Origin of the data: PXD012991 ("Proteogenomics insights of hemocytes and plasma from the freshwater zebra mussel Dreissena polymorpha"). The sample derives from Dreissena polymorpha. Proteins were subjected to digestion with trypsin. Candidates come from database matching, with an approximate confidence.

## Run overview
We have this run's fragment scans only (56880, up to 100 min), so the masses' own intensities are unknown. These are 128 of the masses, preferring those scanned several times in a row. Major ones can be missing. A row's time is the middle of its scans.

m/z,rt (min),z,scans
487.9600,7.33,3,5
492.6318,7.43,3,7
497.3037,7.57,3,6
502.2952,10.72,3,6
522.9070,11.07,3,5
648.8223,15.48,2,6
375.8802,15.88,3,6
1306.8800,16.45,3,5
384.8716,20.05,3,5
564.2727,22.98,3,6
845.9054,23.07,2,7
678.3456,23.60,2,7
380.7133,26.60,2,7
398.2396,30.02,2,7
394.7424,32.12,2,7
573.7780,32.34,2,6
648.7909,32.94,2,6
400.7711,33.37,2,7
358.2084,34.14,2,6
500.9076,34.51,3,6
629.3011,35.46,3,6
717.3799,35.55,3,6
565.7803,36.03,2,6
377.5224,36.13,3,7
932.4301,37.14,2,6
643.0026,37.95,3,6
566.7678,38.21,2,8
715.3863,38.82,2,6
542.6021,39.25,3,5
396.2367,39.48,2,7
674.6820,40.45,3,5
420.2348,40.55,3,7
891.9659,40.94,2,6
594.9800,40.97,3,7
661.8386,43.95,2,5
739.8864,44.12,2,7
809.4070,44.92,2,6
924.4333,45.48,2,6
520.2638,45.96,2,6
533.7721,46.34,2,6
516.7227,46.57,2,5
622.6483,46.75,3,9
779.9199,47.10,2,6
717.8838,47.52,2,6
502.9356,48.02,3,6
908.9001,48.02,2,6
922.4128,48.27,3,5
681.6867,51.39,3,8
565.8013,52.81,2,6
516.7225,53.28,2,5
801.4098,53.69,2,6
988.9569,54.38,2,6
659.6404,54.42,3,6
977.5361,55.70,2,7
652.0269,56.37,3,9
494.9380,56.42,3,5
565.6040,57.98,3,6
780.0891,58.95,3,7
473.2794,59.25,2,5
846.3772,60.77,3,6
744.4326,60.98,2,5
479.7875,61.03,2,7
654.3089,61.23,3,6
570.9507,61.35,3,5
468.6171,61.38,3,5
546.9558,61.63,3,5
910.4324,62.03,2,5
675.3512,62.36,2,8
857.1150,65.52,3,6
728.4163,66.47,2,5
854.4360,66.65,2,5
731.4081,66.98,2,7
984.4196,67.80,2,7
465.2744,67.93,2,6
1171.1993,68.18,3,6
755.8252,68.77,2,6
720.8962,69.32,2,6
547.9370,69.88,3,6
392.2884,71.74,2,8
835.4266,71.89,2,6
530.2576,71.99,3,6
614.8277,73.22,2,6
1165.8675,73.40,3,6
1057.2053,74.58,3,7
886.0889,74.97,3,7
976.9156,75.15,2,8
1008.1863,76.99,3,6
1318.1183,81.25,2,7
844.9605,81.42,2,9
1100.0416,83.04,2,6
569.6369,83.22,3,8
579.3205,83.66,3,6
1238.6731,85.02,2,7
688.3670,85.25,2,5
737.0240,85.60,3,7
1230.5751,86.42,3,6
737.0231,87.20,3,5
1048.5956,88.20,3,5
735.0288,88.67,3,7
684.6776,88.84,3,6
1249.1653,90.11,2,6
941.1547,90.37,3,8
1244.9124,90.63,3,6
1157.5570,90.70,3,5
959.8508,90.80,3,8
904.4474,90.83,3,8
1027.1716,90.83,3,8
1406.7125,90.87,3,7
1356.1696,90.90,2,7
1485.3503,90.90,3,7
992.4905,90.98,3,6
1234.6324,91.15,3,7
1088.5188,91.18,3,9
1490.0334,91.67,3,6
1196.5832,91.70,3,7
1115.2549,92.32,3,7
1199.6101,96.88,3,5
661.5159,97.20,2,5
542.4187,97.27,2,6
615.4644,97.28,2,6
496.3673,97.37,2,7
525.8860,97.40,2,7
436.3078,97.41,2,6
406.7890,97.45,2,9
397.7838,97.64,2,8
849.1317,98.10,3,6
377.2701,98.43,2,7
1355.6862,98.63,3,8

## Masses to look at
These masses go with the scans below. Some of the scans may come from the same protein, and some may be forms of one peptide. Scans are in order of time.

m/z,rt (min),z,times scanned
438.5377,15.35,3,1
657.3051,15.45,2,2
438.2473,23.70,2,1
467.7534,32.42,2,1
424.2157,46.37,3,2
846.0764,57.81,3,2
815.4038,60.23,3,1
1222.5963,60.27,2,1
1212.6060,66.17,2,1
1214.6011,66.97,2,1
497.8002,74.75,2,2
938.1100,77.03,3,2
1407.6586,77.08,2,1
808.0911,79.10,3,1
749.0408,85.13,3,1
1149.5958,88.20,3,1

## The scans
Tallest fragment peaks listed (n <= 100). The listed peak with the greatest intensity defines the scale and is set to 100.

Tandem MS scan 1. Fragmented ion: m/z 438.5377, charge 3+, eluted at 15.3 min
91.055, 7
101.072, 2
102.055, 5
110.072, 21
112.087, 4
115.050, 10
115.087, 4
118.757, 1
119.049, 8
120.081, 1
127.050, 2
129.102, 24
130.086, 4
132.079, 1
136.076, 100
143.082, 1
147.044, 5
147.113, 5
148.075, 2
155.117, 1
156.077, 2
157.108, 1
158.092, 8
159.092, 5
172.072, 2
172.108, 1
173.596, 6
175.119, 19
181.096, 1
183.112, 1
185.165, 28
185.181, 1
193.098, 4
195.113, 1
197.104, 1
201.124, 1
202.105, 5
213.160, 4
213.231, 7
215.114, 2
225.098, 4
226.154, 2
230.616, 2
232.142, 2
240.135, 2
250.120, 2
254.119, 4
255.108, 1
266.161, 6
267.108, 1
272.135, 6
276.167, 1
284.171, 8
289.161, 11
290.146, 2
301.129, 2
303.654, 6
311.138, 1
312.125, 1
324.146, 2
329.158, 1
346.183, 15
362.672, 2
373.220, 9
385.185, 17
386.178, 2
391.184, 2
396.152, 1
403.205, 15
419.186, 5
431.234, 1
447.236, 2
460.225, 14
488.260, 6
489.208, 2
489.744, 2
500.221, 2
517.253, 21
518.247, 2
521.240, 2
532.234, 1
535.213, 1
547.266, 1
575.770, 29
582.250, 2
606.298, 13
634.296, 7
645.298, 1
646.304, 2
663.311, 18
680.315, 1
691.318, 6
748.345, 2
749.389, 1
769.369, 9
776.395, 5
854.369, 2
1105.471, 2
Putative peptide: RDNSFQYNNR - 95%
Source protein: Uncharacterized protein (DPMN_090623, A0A9D4QYH2)
Identified fragments: immonium Q (101.072); immonium R-NH3 (112.087); immonium F (120.081); immonium Y (136.076); y(1)-H2O (157.108); y(1)-NH3 (158.092); y(1) (175.119); y(3)(2+) (202.105); b(2)-NH3 (255.108); b(2) (272.135); y(2) (289.161); b(3) (386.178); y(3) (403.205); b(6) (748.345)

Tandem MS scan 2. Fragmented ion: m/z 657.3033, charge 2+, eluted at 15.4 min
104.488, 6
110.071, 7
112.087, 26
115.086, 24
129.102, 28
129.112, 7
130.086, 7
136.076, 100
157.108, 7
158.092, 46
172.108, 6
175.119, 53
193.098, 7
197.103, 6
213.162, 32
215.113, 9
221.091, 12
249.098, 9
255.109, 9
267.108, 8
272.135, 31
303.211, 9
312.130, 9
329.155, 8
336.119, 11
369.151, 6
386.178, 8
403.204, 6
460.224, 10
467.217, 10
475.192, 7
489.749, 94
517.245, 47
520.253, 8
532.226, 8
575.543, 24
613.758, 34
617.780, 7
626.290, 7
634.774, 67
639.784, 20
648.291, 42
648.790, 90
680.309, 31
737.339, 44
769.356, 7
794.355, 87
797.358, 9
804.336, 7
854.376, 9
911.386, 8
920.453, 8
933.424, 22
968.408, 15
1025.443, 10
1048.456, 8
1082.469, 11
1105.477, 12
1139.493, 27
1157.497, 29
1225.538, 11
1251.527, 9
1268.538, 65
The same neutral mass as scan 1, in a different charge state and at about the same time. Shared peaks include that scan's b(2), b(3), y(1) and y(3).
Putative peptide: RDNSFQYNNR - 99%
Source protein: Uncharacterized protein (DPMN_090623, A0A9D4QYH2)
Identified fragments: immonium R-NH3 (112.087); a(1) (129.112); immonium Y (136.076); y(1)-H2O (157.108); y(1)-NH3 (158.092); y(1) (175.119); b(2)-NH3 (255.109); b(2) (272.135); b(3)-NH3 (369.151); b(3) (386.178); y(3) (403.204); precursor-H2O(2+) (648.291); precursor-NH3(2+) (648.790); b(8) (1025.443); b(9) (1139.493); y(9) (1157.497)

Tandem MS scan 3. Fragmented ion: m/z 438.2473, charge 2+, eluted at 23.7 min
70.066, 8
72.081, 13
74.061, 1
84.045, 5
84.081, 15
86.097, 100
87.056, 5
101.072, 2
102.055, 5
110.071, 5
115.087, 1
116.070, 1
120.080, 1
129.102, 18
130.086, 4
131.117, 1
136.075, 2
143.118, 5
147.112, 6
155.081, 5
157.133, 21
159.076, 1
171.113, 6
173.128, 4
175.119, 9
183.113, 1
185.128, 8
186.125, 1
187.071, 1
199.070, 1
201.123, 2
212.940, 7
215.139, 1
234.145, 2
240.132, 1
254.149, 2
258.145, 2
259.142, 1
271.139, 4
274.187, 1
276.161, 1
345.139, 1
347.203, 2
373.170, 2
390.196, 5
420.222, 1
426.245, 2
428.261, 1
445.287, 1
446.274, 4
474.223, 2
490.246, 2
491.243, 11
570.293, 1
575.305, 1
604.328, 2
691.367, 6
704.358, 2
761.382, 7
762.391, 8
Putative peptide: LASITNEK - 99%
Source protein: Protein kinase domain-containing protein (DPMN_131214, A0A9D4JY98)
Identified fragments: immonium T (74.061); immonium E-H2O (84.045); immonium K-NH3 (84.081); immonium L/I (86.097); immonium N (87.056); immonium E (102.055); y(1)-H2O (129.102); y(1)-NH3 (130.086); y(1) (147.112); a(2) (157.133); int. AS (159.076); int. SI-CO (173.128); int. SI-H2O (183.113); b(2) (185.128); int. SI (201.123); int. IT (215.139); b(3)-H2O (254.149); y(2)-H2O (258.145); int. TNE (345.139); y(3)-NH3 (373.170); y(3) (390.196); y(4)-NH3 (474.223); y(4) (491.243); y(5) (604.328); y(6) (691.367); y(7) (762.391)

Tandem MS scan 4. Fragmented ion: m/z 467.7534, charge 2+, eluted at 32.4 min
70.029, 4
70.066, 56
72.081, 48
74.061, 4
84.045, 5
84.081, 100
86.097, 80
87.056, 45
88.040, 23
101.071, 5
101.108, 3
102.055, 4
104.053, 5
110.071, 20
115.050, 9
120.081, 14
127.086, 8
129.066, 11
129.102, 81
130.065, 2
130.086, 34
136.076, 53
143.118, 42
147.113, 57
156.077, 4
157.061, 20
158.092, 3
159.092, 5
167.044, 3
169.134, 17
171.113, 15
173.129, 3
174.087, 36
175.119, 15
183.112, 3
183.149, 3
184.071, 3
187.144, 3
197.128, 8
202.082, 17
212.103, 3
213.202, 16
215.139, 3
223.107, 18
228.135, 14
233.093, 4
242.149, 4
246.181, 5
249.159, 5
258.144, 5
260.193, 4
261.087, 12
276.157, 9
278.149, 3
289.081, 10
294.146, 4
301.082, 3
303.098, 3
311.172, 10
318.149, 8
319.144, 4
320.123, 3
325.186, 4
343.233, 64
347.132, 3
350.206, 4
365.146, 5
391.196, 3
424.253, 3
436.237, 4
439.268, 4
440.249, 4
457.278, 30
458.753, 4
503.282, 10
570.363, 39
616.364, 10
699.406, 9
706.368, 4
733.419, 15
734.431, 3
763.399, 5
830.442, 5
Putative peptide: NSYINPVK - 99%
Source protein: a variant or close relative of Protein kinase domain-containing protein (DPMN_131214, A0A9D4JY98)
Identified fragments: immonium P (70.066); immonium V (72.081); immonium K-NH3 (84.081); immonium L/I (86.097); a(1) (87.056); immonium K (101.108); y(1)-H2O (129.102); y(1)-NH3 (130.086); immonium Y (136.076); y(1) (147.113); int. PV-CO (169.134); a(2) (174.087); b(2)-H2O (184.071); int. PV (197.128); b(2) (202.082); int. NP (212.103); int. IN (228.135); y(2) (246.181); int. NPV (311.172); int. INP (325.186); y(3) (343.233); b(3)-H2O (347.132); b(3) (365.146); int. YIN (391.196); int. INPV (424.253); y(4)-H2O (439.268); y(4)-NH3 (440.249); y(4) (457.278); precursor-H2O(2+) (458.753); y(5) (570.363); y(6) (733.419)

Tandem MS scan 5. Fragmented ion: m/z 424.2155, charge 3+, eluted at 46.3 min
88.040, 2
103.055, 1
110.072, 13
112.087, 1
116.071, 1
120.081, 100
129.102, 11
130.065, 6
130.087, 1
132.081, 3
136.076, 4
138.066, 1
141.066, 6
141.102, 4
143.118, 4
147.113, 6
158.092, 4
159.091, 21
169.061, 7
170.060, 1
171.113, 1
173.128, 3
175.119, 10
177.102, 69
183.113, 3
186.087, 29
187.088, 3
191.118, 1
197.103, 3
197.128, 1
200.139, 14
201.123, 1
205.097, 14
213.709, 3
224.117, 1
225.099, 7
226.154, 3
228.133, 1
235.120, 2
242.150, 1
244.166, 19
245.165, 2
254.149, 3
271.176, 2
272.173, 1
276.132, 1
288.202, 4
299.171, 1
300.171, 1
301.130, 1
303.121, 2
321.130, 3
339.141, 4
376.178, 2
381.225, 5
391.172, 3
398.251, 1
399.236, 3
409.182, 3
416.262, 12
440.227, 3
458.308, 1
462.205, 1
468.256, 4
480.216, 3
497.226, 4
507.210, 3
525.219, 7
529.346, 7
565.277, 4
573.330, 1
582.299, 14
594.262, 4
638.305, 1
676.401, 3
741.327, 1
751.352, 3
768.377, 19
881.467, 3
Putative peptide: GFANIWNSHPK - 99%
Source protein: Small ribosomal subunit protein uS14 (DPMN_088642, A0A9D4KWK6)
Identified fragments: immonium H (110.072); immonium F (120.081); y(1)-H2O (129.102); y(1)-NH3 (130.087); y(1) (147.113); int. AN-CO (158.092); immonium W (159.091); a(2) (177.102); int. AN (186.087); b(2)-H2O (187.088); y(3)(2+) (191.118); int. SH-CO (197.103); int. NI-CO (200.139); b(2) (205.097); int. SH (225.099); y(2)-H2O (226.154); int. NI (228.133); int. HP (235.120); y(2) (244.166); int. IW-CO (272.173); b(3) (276.132); int. ANI (299.171); int. IW (300.171); int. WN (301.130); int. NSH-H2O (321.130); int. NSH (339.141); y(6)-NH3(2+) (376.178); y(3) (381.225); y(4) (468.256); int. WNSH (525.219); y(5)-NH3 (565.277); y(5) (582.299); y(6)-NH3 (751.352); y(6) (768.377); y(7) (881.467)

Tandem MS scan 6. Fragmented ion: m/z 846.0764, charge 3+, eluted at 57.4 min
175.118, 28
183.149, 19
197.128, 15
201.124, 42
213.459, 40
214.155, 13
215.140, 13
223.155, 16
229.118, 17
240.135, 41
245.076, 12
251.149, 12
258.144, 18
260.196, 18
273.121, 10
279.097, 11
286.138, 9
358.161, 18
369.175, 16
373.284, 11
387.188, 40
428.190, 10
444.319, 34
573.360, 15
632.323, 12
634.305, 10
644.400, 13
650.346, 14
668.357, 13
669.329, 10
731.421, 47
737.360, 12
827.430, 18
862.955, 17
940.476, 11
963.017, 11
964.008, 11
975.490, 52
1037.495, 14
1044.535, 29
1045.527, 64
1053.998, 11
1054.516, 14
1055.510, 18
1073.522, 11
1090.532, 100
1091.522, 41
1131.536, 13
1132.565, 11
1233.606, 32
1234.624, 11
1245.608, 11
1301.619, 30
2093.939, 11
Putative peptide: no peptide assigned

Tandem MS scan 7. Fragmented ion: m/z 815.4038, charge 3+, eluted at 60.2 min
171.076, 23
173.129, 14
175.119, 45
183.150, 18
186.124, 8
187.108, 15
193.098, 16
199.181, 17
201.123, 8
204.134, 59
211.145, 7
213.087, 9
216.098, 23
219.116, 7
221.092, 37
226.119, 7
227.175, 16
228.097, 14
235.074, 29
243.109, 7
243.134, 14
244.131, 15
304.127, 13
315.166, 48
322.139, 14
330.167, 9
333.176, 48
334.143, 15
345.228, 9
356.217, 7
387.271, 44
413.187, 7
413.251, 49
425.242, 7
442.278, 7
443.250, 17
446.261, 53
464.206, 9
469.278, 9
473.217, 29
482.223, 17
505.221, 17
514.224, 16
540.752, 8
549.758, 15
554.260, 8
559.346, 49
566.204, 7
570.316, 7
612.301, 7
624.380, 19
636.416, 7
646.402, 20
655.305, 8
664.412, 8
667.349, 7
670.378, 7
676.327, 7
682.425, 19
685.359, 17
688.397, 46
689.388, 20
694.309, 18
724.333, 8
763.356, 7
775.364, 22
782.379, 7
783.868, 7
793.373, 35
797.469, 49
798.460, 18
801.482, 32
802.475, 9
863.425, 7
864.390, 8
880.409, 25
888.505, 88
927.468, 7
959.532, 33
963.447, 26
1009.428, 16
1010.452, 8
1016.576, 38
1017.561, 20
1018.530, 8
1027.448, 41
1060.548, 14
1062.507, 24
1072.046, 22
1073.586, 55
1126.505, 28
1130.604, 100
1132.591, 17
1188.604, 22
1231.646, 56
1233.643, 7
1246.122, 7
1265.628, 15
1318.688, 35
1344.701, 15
Putative peptide: YGTEDKVSM(+15.99)VSTGGGASLELLEGK - 99%
Source protein: Phosphoglycerate kinase (DPMN_103136, A0A9D4H9A4)
Identified fragments: int. SL-CO (173.129); y(2)-H2O (186.124); y(2)-NH3 (187.108); a(2) (193.098); int. LL-CO (199.181); int. SL (201.123); y(2) (204.134); int. TGG (216.098); b(2) (221.092); int. LL (227.175); int. SM(+15.99) (235.074); int. GGGA (243.109); int. LE (243.134); int. DK (244.131); b(3)-H2O (304.127); y(3)-H2O (315.166); b(3) (322.139); int. SLE (330.167); y(3) (333.176); int. VSM(+15.99) (334.143); int. LEL (356.217); int. SLEL (443.250); y(4) (446.261); b(9)-H2O(2+) (505.221); b(9)(2+) (514.224); y(5) (559.346); b(5) (566.204); y(6)-H2O (670.378); y(6) (688.397); b(6) (694.309); b(7)-H2O (775.364); b(7) (793.373); y(7) (801.482); b(8) (880.409); y(8) (888.505); y(9) (959.532); b(9)-CH4SO (963.447); b(9)-H2O (1009.428); y(10) (1016.576); b(9) (1027.448); b(10)-CH4SO (1062.507); y(11) (1073.586); b(10) (1126.505); y(12) (1130.604); y(13) (1231.646); y(14) (1318.688)

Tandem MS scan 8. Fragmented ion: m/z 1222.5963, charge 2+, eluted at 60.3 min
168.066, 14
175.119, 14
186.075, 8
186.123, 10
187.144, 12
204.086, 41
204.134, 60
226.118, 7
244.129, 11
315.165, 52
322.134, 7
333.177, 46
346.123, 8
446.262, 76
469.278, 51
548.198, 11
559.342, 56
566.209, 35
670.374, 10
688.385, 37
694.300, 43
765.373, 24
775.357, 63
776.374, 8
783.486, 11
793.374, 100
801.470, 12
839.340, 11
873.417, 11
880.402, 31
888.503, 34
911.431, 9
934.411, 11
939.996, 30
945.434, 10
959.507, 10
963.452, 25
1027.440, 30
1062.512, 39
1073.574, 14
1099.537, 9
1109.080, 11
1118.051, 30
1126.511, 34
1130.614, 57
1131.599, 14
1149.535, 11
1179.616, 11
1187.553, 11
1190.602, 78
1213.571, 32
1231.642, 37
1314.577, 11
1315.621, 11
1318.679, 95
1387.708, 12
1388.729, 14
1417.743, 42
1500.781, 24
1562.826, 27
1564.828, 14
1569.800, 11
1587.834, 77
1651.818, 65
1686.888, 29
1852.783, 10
Same neutral mass as scan 7, at another charge and at about the same time. Shared peaks include that scan's y(5), y(6), y(7), y(8), y(11), y(12), y(13) and y(14).
Putative peptide: YGTEDKVSM(+15.99)VSTGGGASLELLEGK - 99%
Source protein: Phosphoglycerate kinase (DPMN_103136, A0A9D4H9A4)
Identified fragments: y(2)-H2O (186.123); y(2) (204.134); int. DK (244.129); y(3)-H2O (315.165); b(3) (322.134); y(3) (333.177); int. TED (346.123); y(4) (446.262); b(5)-H2O (548.198); y(5) (559.342); b(5) (566.209); y(6)-H2O (670.374); y(6) (688.385); b(6) (694.300); a(7) (765.373); b(7)-H2O (775.357); b(7) (793.374); y(7) (801.470); b(8) (880.402); y(8) (888.503); b(19)-H2O(2+) (934.411); y(19)(2+) (939.996); b(9) (1027.440); b(10)-CH4SO (1062.512); y(11) (1073.574); b(10) (1126.511); y(12) (1130.614); b(23)(2+) (1149.535); precursor-CH4SO(2+) (1190.602); precursor-H2O(2+) (1213.571); y(13) (1231.642); b(12) (1314.577); y(14) (1318.679); y(15) (1417.743); y(16)-CH4SO (1500.781); y(17) (1651.818); y(18)-CH4SO (1686.888)

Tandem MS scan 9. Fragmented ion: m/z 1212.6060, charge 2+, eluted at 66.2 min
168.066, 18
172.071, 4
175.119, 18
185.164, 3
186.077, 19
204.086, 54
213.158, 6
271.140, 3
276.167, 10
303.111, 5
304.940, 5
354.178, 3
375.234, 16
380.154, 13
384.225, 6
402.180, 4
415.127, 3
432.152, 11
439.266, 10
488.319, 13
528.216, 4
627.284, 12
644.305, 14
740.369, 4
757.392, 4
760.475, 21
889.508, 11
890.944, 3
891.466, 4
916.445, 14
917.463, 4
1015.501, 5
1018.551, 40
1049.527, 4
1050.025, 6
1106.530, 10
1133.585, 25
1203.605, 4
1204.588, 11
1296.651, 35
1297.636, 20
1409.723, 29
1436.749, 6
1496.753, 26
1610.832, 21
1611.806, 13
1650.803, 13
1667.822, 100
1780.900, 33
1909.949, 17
Putative peptide: VLNGMEIGNSLYDEEGSKIVTR - 99%
Source protein: Phosphoglycerate kinase (DPMN_103136, A0A9D4H9A4)
Identified fragments: int. NG (172.071); y(1) (175.119); a(2) (185.164); b(2) (213.158); y(2) (276.167); int. NGM (303.111); y(3) (375.234); b(4) (384.225); int. NGME (432.152); y(4) (488.319); b(6)-NH3 (627.284); b(6) (644.305); b(7)-NH3 (740.369); b(7) (757.392); y(7) (760.475); y(8) (889.508); y(16)(2+) (890.944); b(10) (1015.501); y(9) (1018.551); y(19)(2+) (1049.527); y(19)(2+) M+1 (1050.025); y(20)(2+) (1106.530); y(10) (1133.585); precursor-H2O(2+) (1203.605); y(11) (1296.651); y(12) (1409.723); y(13) (1496.753); y(15)-NH3 (1650.803); y(15) (1667.822); y(16) (1780.900); y(17) (1909.949)

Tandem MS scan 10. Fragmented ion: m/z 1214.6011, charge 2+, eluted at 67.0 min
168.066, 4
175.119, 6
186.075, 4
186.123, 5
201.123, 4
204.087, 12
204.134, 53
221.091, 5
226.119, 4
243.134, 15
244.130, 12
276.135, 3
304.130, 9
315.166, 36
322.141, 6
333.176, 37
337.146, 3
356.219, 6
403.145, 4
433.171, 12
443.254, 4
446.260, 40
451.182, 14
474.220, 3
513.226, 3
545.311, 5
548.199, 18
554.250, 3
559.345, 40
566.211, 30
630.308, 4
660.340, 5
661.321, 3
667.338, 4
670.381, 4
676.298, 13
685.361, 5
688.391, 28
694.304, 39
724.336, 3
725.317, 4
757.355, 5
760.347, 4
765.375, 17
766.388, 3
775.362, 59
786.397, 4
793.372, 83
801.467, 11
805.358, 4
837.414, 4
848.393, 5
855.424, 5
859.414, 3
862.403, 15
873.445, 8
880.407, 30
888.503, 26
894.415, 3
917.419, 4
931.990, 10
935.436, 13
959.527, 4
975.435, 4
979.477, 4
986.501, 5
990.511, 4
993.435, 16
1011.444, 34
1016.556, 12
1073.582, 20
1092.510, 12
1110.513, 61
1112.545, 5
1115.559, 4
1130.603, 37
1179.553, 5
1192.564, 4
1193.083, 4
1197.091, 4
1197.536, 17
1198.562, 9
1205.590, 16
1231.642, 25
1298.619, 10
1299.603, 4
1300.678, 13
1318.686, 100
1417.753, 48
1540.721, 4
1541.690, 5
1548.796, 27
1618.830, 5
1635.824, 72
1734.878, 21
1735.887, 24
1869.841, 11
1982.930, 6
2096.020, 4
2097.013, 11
Compared with scan 8, the neutral mass is about 15.99 Da lighter. Recurring here: that scan's y(6), y(7), y(8), y(11), y(12), y(13), y(14) and y(15). Shifted by that mass, divided by the ion's charge: scan 8's b(9) to 1011.444, b(10) to 1110.513, y(17) to 1635.824, y(19)(2+) to 931.990.
Putative peptide: YGTEDKVSMVSTGGGASLELLEGK - 99%
Source protein: Phosphoglycerate kinase (DPMN_103136, A0A9D4H9A4)
Identified fragments: y(2)-H2O (186.123); int. SL (201.123); y(2) (204.134); b(2) (221.091); int. LE (243.134); int. DK (244.130); b(3)-H2O (304.130); y(3)-H2O (315.166); b(3) (322.141); y(3) (333.176); int. LEL (356.219); int. GTED (403.145); b(4)-H2O (433.171); y(4) (446.260); b(4) (451.182); int. TEDK (474.220); b(5)-H2O (548.199); y(5) (559.345); b(5) (566.211); y(6)-H2O (670.381); b(6)-H2O (676.298); y(6) (688.391); b(6) (694.304); a(7) (765.375); y(16)-NH3(2+) (766.388); b(7)-H2O (775.362); b(7) (793.372); y(7) (801.467); b(17)-H2O(2+) (805.358); b(8)-H2O (862.403); b(8) (880.407); y(8) (888.503); y(19)(2+) (931.990); b(19)(2+) (935.436); y(9) (959.527); b(9)-H2O (993.435); b(9) (1011.444); y(10) (1016.556); y(11) (1073.582); b(10)-H2O (1092.510); b(10) (1110.513); y(12) (1130.603); b(11)-H2O (1179.553); b(11) (1197.536); precursor-H2O(2+) (1205.590); y(13) (1231.642); y(14)-H2O (1300.678); y(14) (1318.686); y(15) (1417.753); y(16) (1548.796); y(17) (1635.824); y(18) (1734.878); y(18) M+1 (1735.887); b(19) (1869.841); b(20) (1982.930); b(21) (2096.020); b(21) M+1 (2097.013)

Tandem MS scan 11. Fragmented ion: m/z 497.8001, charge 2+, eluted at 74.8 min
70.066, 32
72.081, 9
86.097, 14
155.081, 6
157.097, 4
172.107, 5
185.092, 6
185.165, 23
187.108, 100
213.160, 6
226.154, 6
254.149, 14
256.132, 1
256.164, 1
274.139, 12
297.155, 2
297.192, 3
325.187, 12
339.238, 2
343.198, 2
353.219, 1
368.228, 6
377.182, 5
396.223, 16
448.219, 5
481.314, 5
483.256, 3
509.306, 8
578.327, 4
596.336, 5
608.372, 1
Putative peptide: VLPGVAALSPA - 90%
Source protein: Phosphoglycerate kinase (DPMN_103136, A0A9D4H9A4)
Identified fragments: immonium P (70.066); immonium V (72.081); immonium L/I (86.097); int. PG (155.081); int. GV (157.097); int. SP (185.092); a(2) (185.165); y(2) (187.108); b(2) (213.160); int. PGV (254.149); y(3)-H2O (256.132); int. AAL (256.164); y(3) (274.139); int. PGVA (325.187); int. AALS (343.198); int. PGVAA (396.223); int. PGVAAL (509.306); b(7) (608.372)

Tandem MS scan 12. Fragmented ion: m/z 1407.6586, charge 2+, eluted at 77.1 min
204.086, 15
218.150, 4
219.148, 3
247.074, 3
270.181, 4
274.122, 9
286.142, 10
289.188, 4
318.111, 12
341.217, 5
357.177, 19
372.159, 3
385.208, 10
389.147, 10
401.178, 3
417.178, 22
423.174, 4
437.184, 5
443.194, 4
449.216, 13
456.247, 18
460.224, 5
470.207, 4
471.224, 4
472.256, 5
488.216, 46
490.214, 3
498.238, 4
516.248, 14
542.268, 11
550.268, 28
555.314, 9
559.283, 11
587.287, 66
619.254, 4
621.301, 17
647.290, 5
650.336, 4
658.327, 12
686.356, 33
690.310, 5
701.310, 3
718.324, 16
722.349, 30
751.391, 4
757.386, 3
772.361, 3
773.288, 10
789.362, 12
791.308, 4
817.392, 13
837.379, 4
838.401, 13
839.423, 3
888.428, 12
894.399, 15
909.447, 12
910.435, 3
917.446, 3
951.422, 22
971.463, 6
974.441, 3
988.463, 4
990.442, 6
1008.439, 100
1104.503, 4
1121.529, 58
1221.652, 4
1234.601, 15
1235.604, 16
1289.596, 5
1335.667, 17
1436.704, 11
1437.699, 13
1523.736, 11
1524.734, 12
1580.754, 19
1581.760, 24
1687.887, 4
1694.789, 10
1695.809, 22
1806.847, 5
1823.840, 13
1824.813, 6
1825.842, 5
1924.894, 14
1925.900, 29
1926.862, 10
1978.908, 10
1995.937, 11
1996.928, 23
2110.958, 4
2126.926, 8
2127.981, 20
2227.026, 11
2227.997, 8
Putative peptide: AVMDAVVMATEN(+0.98)GSTTIIGGGDTATC(+57.02)AAK via the M+1 peak - 85%; else AVMDAVVMATENGSTTIIGGGDTATC(+57.02)AAK via the M+2 peak - 5%
A deamidated peptide is hard to tell from a heavier isotope of the unmodified one.
Source protein: Phosphoglycerate kinase (DPMN_103136, A0A9D4H9A4)
Identified fragments (first sequence): y(2) (218.150); int. MD (247.074); int. AVV (270.181); int. DAV (286.142); y(3) (289.188); int. MDA (318.111); int. IIGG (341.217); int. DAVV (385.208); b(4) (417.178); y(4) (449.216); a(5) (460.224); b(5)-H2O (470.207); b(5) (488.216); y(5) (550.268); b(6) (587.287); y(6) (621.301); b(7) (686.356); y(7) (722.349); b(8) (817.392); y(8) (837.379); b(9) (888.428); y(9) (894.399); y(10) (951.422); b(10)-H2O (971.463); y(11)-H2O (990.442); y(11) (1008.439); y(12)-NH3 (1104.503); y(12) (1121.529); y(13) (1234.601); y(13) M+1 (1235.604); y(14) (1335.667); y(15) (1436.704); y(15) M+1 (1437.699); y(16) (1523.736); y(16) M+1 (1524.734); y(17) (1580.754); y(17) M+1 (1581.760); y(18) (1695.809); y(19)-H2O (1806.847); y(19) (1824.813); y(20) (1925.900); y(21)-H2O (1978.908); y(21) (1996.928); y(22)-NH3 (2110.958); y(22) (2127.981); y(23) (2227.026)

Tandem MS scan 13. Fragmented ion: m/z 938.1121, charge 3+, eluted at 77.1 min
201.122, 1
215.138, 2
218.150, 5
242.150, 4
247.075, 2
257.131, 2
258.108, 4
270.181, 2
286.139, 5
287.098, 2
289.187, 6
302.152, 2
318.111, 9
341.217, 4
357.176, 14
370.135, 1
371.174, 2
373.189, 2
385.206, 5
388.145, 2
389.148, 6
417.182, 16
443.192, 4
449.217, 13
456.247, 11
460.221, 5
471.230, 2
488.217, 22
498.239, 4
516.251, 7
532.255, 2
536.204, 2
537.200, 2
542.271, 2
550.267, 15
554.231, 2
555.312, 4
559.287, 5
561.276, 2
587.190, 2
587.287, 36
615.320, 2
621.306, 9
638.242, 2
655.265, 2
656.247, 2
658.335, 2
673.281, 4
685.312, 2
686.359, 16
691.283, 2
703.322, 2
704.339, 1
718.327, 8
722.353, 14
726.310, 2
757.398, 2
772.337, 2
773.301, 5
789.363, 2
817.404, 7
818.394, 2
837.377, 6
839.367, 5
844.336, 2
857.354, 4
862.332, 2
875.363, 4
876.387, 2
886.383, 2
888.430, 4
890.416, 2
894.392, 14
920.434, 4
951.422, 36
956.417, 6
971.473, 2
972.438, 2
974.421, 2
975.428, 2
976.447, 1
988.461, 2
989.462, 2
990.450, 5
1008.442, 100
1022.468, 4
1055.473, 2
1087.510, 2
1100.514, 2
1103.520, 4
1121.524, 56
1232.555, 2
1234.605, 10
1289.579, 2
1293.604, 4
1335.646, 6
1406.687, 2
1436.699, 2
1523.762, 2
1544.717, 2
Putative peptide: AVMDAVVMATENGSTTIIGGGDTATC(+57.02)AAK - 99%
Source protein: Phosphoglycerate kinase (DPMN_103136, A0A9D4H9A4)
Identified fragments: y(2)-NH3 (201.122); int. TI (215.138); y(2) (218.150); int. MD (247.075); int. AVV (270.181); int. DAV (286.139); int. GGGD (287.098); y(3) (289.187); b(3) (302.152); int. MDA (318.111); int. IIGG (341.217); int. DAVV (385.206); int. ENGS (388.145); b(4) (417.182); y(4) (449.217); a(5) (460.221); b(5) (488.217); y(5)-H2O (532.255); y(5) (550.267); a(6) (559.287); y(12)(2+) (561.276); b(6) (587.287); y(6) (621.306); b(7) (686.359); y(7)-H2O (704.339); y(7) (722.353); b(8) (817.404); y(8) (837.377); y(9)-H2O (876.387); b(9) (888.430); y(9) (894.392); y(10) (951.422); b(10)-H2O (971.473); b(10) (989.462); y(11)-H2O (990.450); y(11) (1008.442); y(22)-NH3(2+) (1055.473); b(11)-H2O (1100.514); y(12)-H2O (1103.520); y(12) (1121.524); b(12) (1232.555); y(13) (1234.605); b(13) (1289.579); y(14) (1335.646); y(15) (1436.699); y(16) (1523.762)

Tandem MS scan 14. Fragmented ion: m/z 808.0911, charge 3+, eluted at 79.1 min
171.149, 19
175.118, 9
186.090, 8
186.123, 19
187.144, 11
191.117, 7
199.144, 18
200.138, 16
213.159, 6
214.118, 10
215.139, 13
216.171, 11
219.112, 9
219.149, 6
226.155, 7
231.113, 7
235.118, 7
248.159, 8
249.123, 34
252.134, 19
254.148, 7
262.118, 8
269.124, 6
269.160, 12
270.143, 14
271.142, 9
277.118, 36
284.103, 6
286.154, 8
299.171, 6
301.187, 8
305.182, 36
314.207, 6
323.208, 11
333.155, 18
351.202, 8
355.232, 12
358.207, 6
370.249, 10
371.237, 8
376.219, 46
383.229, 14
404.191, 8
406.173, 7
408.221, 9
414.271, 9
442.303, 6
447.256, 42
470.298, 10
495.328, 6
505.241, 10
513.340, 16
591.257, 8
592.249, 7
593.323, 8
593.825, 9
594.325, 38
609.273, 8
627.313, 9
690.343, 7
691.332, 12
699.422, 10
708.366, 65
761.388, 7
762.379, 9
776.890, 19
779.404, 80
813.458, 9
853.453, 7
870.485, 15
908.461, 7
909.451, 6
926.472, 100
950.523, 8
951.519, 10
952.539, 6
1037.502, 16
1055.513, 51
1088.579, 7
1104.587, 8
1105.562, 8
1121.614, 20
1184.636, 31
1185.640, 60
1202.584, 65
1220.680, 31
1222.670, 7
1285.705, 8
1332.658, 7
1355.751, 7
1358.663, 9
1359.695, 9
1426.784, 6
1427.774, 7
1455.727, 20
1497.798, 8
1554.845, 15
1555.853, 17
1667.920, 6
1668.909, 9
Putative peptide: AKTIVWNGPPGVFEFANFAAGTK - 99%
Source protein: Phosphoglycerate kinase (DPMN_103136, A0A9D4H9A4)
Identified fragments: int. TI-CO (187.144); int. FA-CO (191.117); b(2) (200.138); int. IV (213.159); int. TI (215.139); int. FA (219.112); y(2) (248.159); int. FE-CO (249.123); int. GPP (252.134); int. PGV (254.148); int. NF (262.118); int. NGP (269.124); int. FE (277.118); int. VW (286.154); b(3) (301.187); y(3) (305.182); int. TIV (314.207); int. FAN (333.155); int. PPGV (351.202); y(4)-H2O (358.207); y(4) (376.219); int. ANFA (404.191); b(4) (414.271); int. KTIV (442.303); y(5) (447.256); b(5)-H2O (495.328); b(5) (513.340); y(6) (594.325); int. PPGVFE (627.313); b(6) (699.422); y(7) (708.366); y(8)-H2O (761.388); y(8)-NH3 (762.379); y(15)(2+) (776.890); y(8) (779.404); b(7) (813.458); b(8)-NH3 (853.453); b(8) (870.485); y(9)-H2O (908.461); y(9)-NH3 (909.451); y(9) (926.472); y(10)-H2O (1037.502); y(10) (1055.513); b(11)-NH3 (1104.587); b(11) (1121.614); y(11) (1202.584); b(12) (1220.680); y(13) (1358.663); y(14) (1455.727)

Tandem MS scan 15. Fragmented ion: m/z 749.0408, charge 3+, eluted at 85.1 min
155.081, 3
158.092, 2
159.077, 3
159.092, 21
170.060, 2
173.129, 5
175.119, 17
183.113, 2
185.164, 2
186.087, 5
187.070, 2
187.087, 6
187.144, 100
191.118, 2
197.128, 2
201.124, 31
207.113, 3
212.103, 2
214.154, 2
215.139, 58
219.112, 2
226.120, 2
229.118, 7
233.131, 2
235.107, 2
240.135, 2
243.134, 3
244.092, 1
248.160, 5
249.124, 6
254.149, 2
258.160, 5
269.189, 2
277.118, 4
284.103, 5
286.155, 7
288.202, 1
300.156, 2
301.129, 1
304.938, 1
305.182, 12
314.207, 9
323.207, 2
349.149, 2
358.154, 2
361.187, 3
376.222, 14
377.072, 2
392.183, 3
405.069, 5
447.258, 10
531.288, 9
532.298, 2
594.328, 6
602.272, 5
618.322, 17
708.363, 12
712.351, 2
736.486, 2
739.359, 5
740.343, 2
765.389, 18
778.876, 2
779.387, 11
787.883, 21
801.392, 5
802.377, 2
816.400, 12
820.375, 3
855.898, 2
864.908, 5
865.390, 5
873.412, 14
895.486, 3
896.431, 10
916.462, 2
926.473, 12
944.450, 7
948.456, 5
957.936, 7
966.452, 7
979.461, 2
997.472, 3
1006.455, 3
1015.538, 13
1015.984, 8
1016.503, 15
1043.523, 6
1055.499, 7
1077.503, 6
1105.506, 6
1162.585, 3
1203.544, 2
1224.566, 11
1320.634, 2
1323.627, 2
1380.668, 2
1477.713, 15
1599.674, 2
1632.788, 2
Against scan 14, this peptide measures about 177.15 Da lighter. Recurring here: scan 14's y(2), y(3), y(4), y(5), y(6), y(7) and y(9).
Putative peptide: TIVWNGPPGVFEFANFAAGTK and a sodium ion in place of a proton (+21.982 Da), position not fixed by the fragments - 90%
Source protein: Phosphoglycerate kinase (DPMN_103136, A0A9D4H9A4)
Identified fragments: int. GP (155.081); int. AN-CO (158.092); int. GT (159.077); immonium W (159.092); int. AN (186.087); a(2) (187.144); int. FA-CO (191.118); b(2)-H2O (197.128); b(2) (215.139); int. FA (219.112); y(2) (248.160); int. PGV (254.149); int. VW-CO (258.160); int. VW (286.155); int. WN (301.129); y(3) (305.182); b(3) (314.207); int. WNG (358.154); y(4) (376.222); y(5) (447.258); y(6) (594.328); y(7) (708.363); y(14)(2+) (739.359); y(15)-H2O(2+) (778.876); y(15)(2+) (787.883); y(16)(2+) (816.400); y(17)-NH3(2+) (864.908); y(17)(2+) (873.412); y(9) (926.473); y(18)-NH3(2+) (957.936); y(18)(2+) (966.452); y(19)(2+) (1015.984); y(10) (1077.503); y(11) (1224.566); y(12) (1323.627); y(13) (1380.668); y(14) (1477.713)

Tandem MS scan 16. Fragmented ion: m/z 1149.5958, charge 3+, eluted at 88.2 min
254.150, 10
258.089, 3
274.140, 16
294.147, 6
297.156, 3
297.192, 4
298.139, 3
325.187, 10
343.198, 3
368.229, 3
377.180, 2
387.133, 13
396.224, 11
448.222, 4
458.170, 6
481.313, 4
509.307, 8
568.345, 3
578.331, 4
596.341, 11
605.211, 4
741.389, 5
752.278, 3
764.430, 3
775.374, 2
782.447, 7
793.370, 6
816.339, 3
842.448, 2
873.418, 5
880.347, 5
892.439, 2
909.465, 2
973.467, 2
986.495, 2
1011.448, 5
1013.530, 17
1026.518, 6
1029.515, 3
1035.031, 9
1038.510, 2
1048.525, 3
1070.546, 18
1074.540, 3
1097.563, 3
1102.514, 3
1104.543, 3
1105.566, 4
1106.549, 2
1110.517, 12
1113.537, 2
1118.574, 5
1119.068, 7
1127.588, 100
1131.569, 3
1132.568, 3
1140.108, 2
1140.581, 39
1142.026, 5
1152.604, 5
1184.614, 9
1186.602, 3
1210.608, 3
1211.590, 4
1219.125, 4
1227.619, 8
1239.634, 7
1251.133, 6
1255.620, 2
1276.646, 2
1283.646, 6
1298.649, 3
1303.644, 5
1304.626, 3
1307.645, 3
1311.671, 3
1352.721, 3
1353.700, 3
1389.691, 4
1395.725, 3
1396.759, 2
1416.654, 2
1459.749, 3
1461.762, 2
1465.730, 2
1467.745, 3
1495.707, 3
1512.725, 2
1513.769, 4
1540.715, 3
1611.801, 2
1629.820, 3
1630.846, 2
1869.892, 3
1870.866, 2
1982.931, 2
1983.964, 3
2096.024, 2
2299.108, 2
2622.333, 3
Putative peptide: YGTEDKVSMVSTGGGASLELLEGK(+43.01)VLPGVAALSPA - 40%; else something else - 60%
Source protein: Phosphoglycerate kinase (DPMN_103136, A0A9D4H9A4), if the peptide is right
Identified fragments: y(3) (274.140); a(3) (294.147); y(9)-H2O (764.430); b(7)-H2O (775.374); y(9) (782.447); b(7) (793.370); b(9) (1011.448); b(21)(2+) (1048.525); b(22)-NH3(2+) (1104.543); b(10) (1110.517); b(25)(2+) (1276.646); b(29)(2+) (1459.749); b(16) (1540.715); b(33)(2+) (1630.846); b(20) (1982.931); b(21) (2096.024)

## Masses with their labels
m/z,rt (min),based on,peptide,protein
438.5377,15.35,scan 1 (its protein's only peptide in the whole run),RDNSFQYNNR,Uncharacterized protein (A0A9D4QYH2) (rests on one peptide)
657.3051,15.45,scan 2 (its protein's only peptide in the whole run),RDNSFQYNNR,Uncharacterized protein (A0A9D4QYH2) (rests on one peptide)
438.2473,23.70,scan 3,LASITNEK,Protein kinase domain-containing protein (A0A9D4JY98)
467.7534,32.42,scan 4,NSYINPVK,a variant or close relative of Protein kinase domain-containing protein (A0A9D4JY98)
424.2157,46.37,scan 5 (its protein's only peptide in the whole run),GFANIWNSHPK,Small ribosomal subunit protein uS14 (A0A9D4KWK6) (rests on one peptide)
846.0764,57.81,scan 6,unassigned,-
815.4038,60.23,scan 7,YGTEDKVSM(+15.99)VSTGGGASLELLEGK,Phosphoglycerate kinase (A0A9D4H9A4)
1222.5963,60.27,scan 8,YGTEDKVSM(+15.99)VSTGGGASLELLEGK,Phosphoglycerate kinase (A0A9D4H9A4)
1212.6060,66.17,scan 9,VLNGMEIGNSLYDEEGSKIVTR,Phosphoglycerate kinase (A0A9D4H9A4)
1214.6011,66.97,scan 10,YGTEDKVSMVSTGGGASLELLEGK,Phosphoglycerate kinase (A0A9D4H9A4)
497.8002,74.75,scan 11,VLPGVAALSPA,Phosphoglycerate kinase (A0A9D4H9A4)
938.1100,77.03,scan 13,AVMDAVVMATENGSTTIIGGGDTATC(+57.02)AAK,Phosphoglycerate kinase (A0A9D4H9A4)
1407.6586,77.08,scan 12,AVMDAVVMATEN(+0.98)GSTTIIGGGDTATC(+57.02)AAK via the M+1 peak,Phosphoglycerate kinase (A0A9D4H9A4)
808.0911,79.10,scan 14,AKTIVWNGPPGVFEFANFAAGTK,Phosphoglycerate kinase (A0A9D4H9A4)
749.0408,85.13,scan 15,TIVWNGPPGVFEFANFAAGTK + a sodium ion in place of a proton (+21.982 Da) (site open),Phosphoglycerate kinase (A0A9D4H9A4)
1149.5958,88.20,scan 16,YGTEDKVSMVSTGGGASLELLEGK(+43.01)VLPGVAALSPA (only a guess),"Phosphoglycerate kinase (A0A9D4H9A4), if the peptide is right"

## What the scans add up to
- Scans 3 and 4: 2 peptides of Protein kinase domain-containing protein (DPMN_131214, A0A9D4JY98) or of its close relatives.
- Scans 7, 8, 9, 10, 11, 12, 13, 14 and 15: 6 peptides of Phosphoglycerate kinase (DPMN_103136, A0A9D4H9A4). These scans cover residues 245-266 and 329-415 of its 415 residues. Scan 16 may belong here too.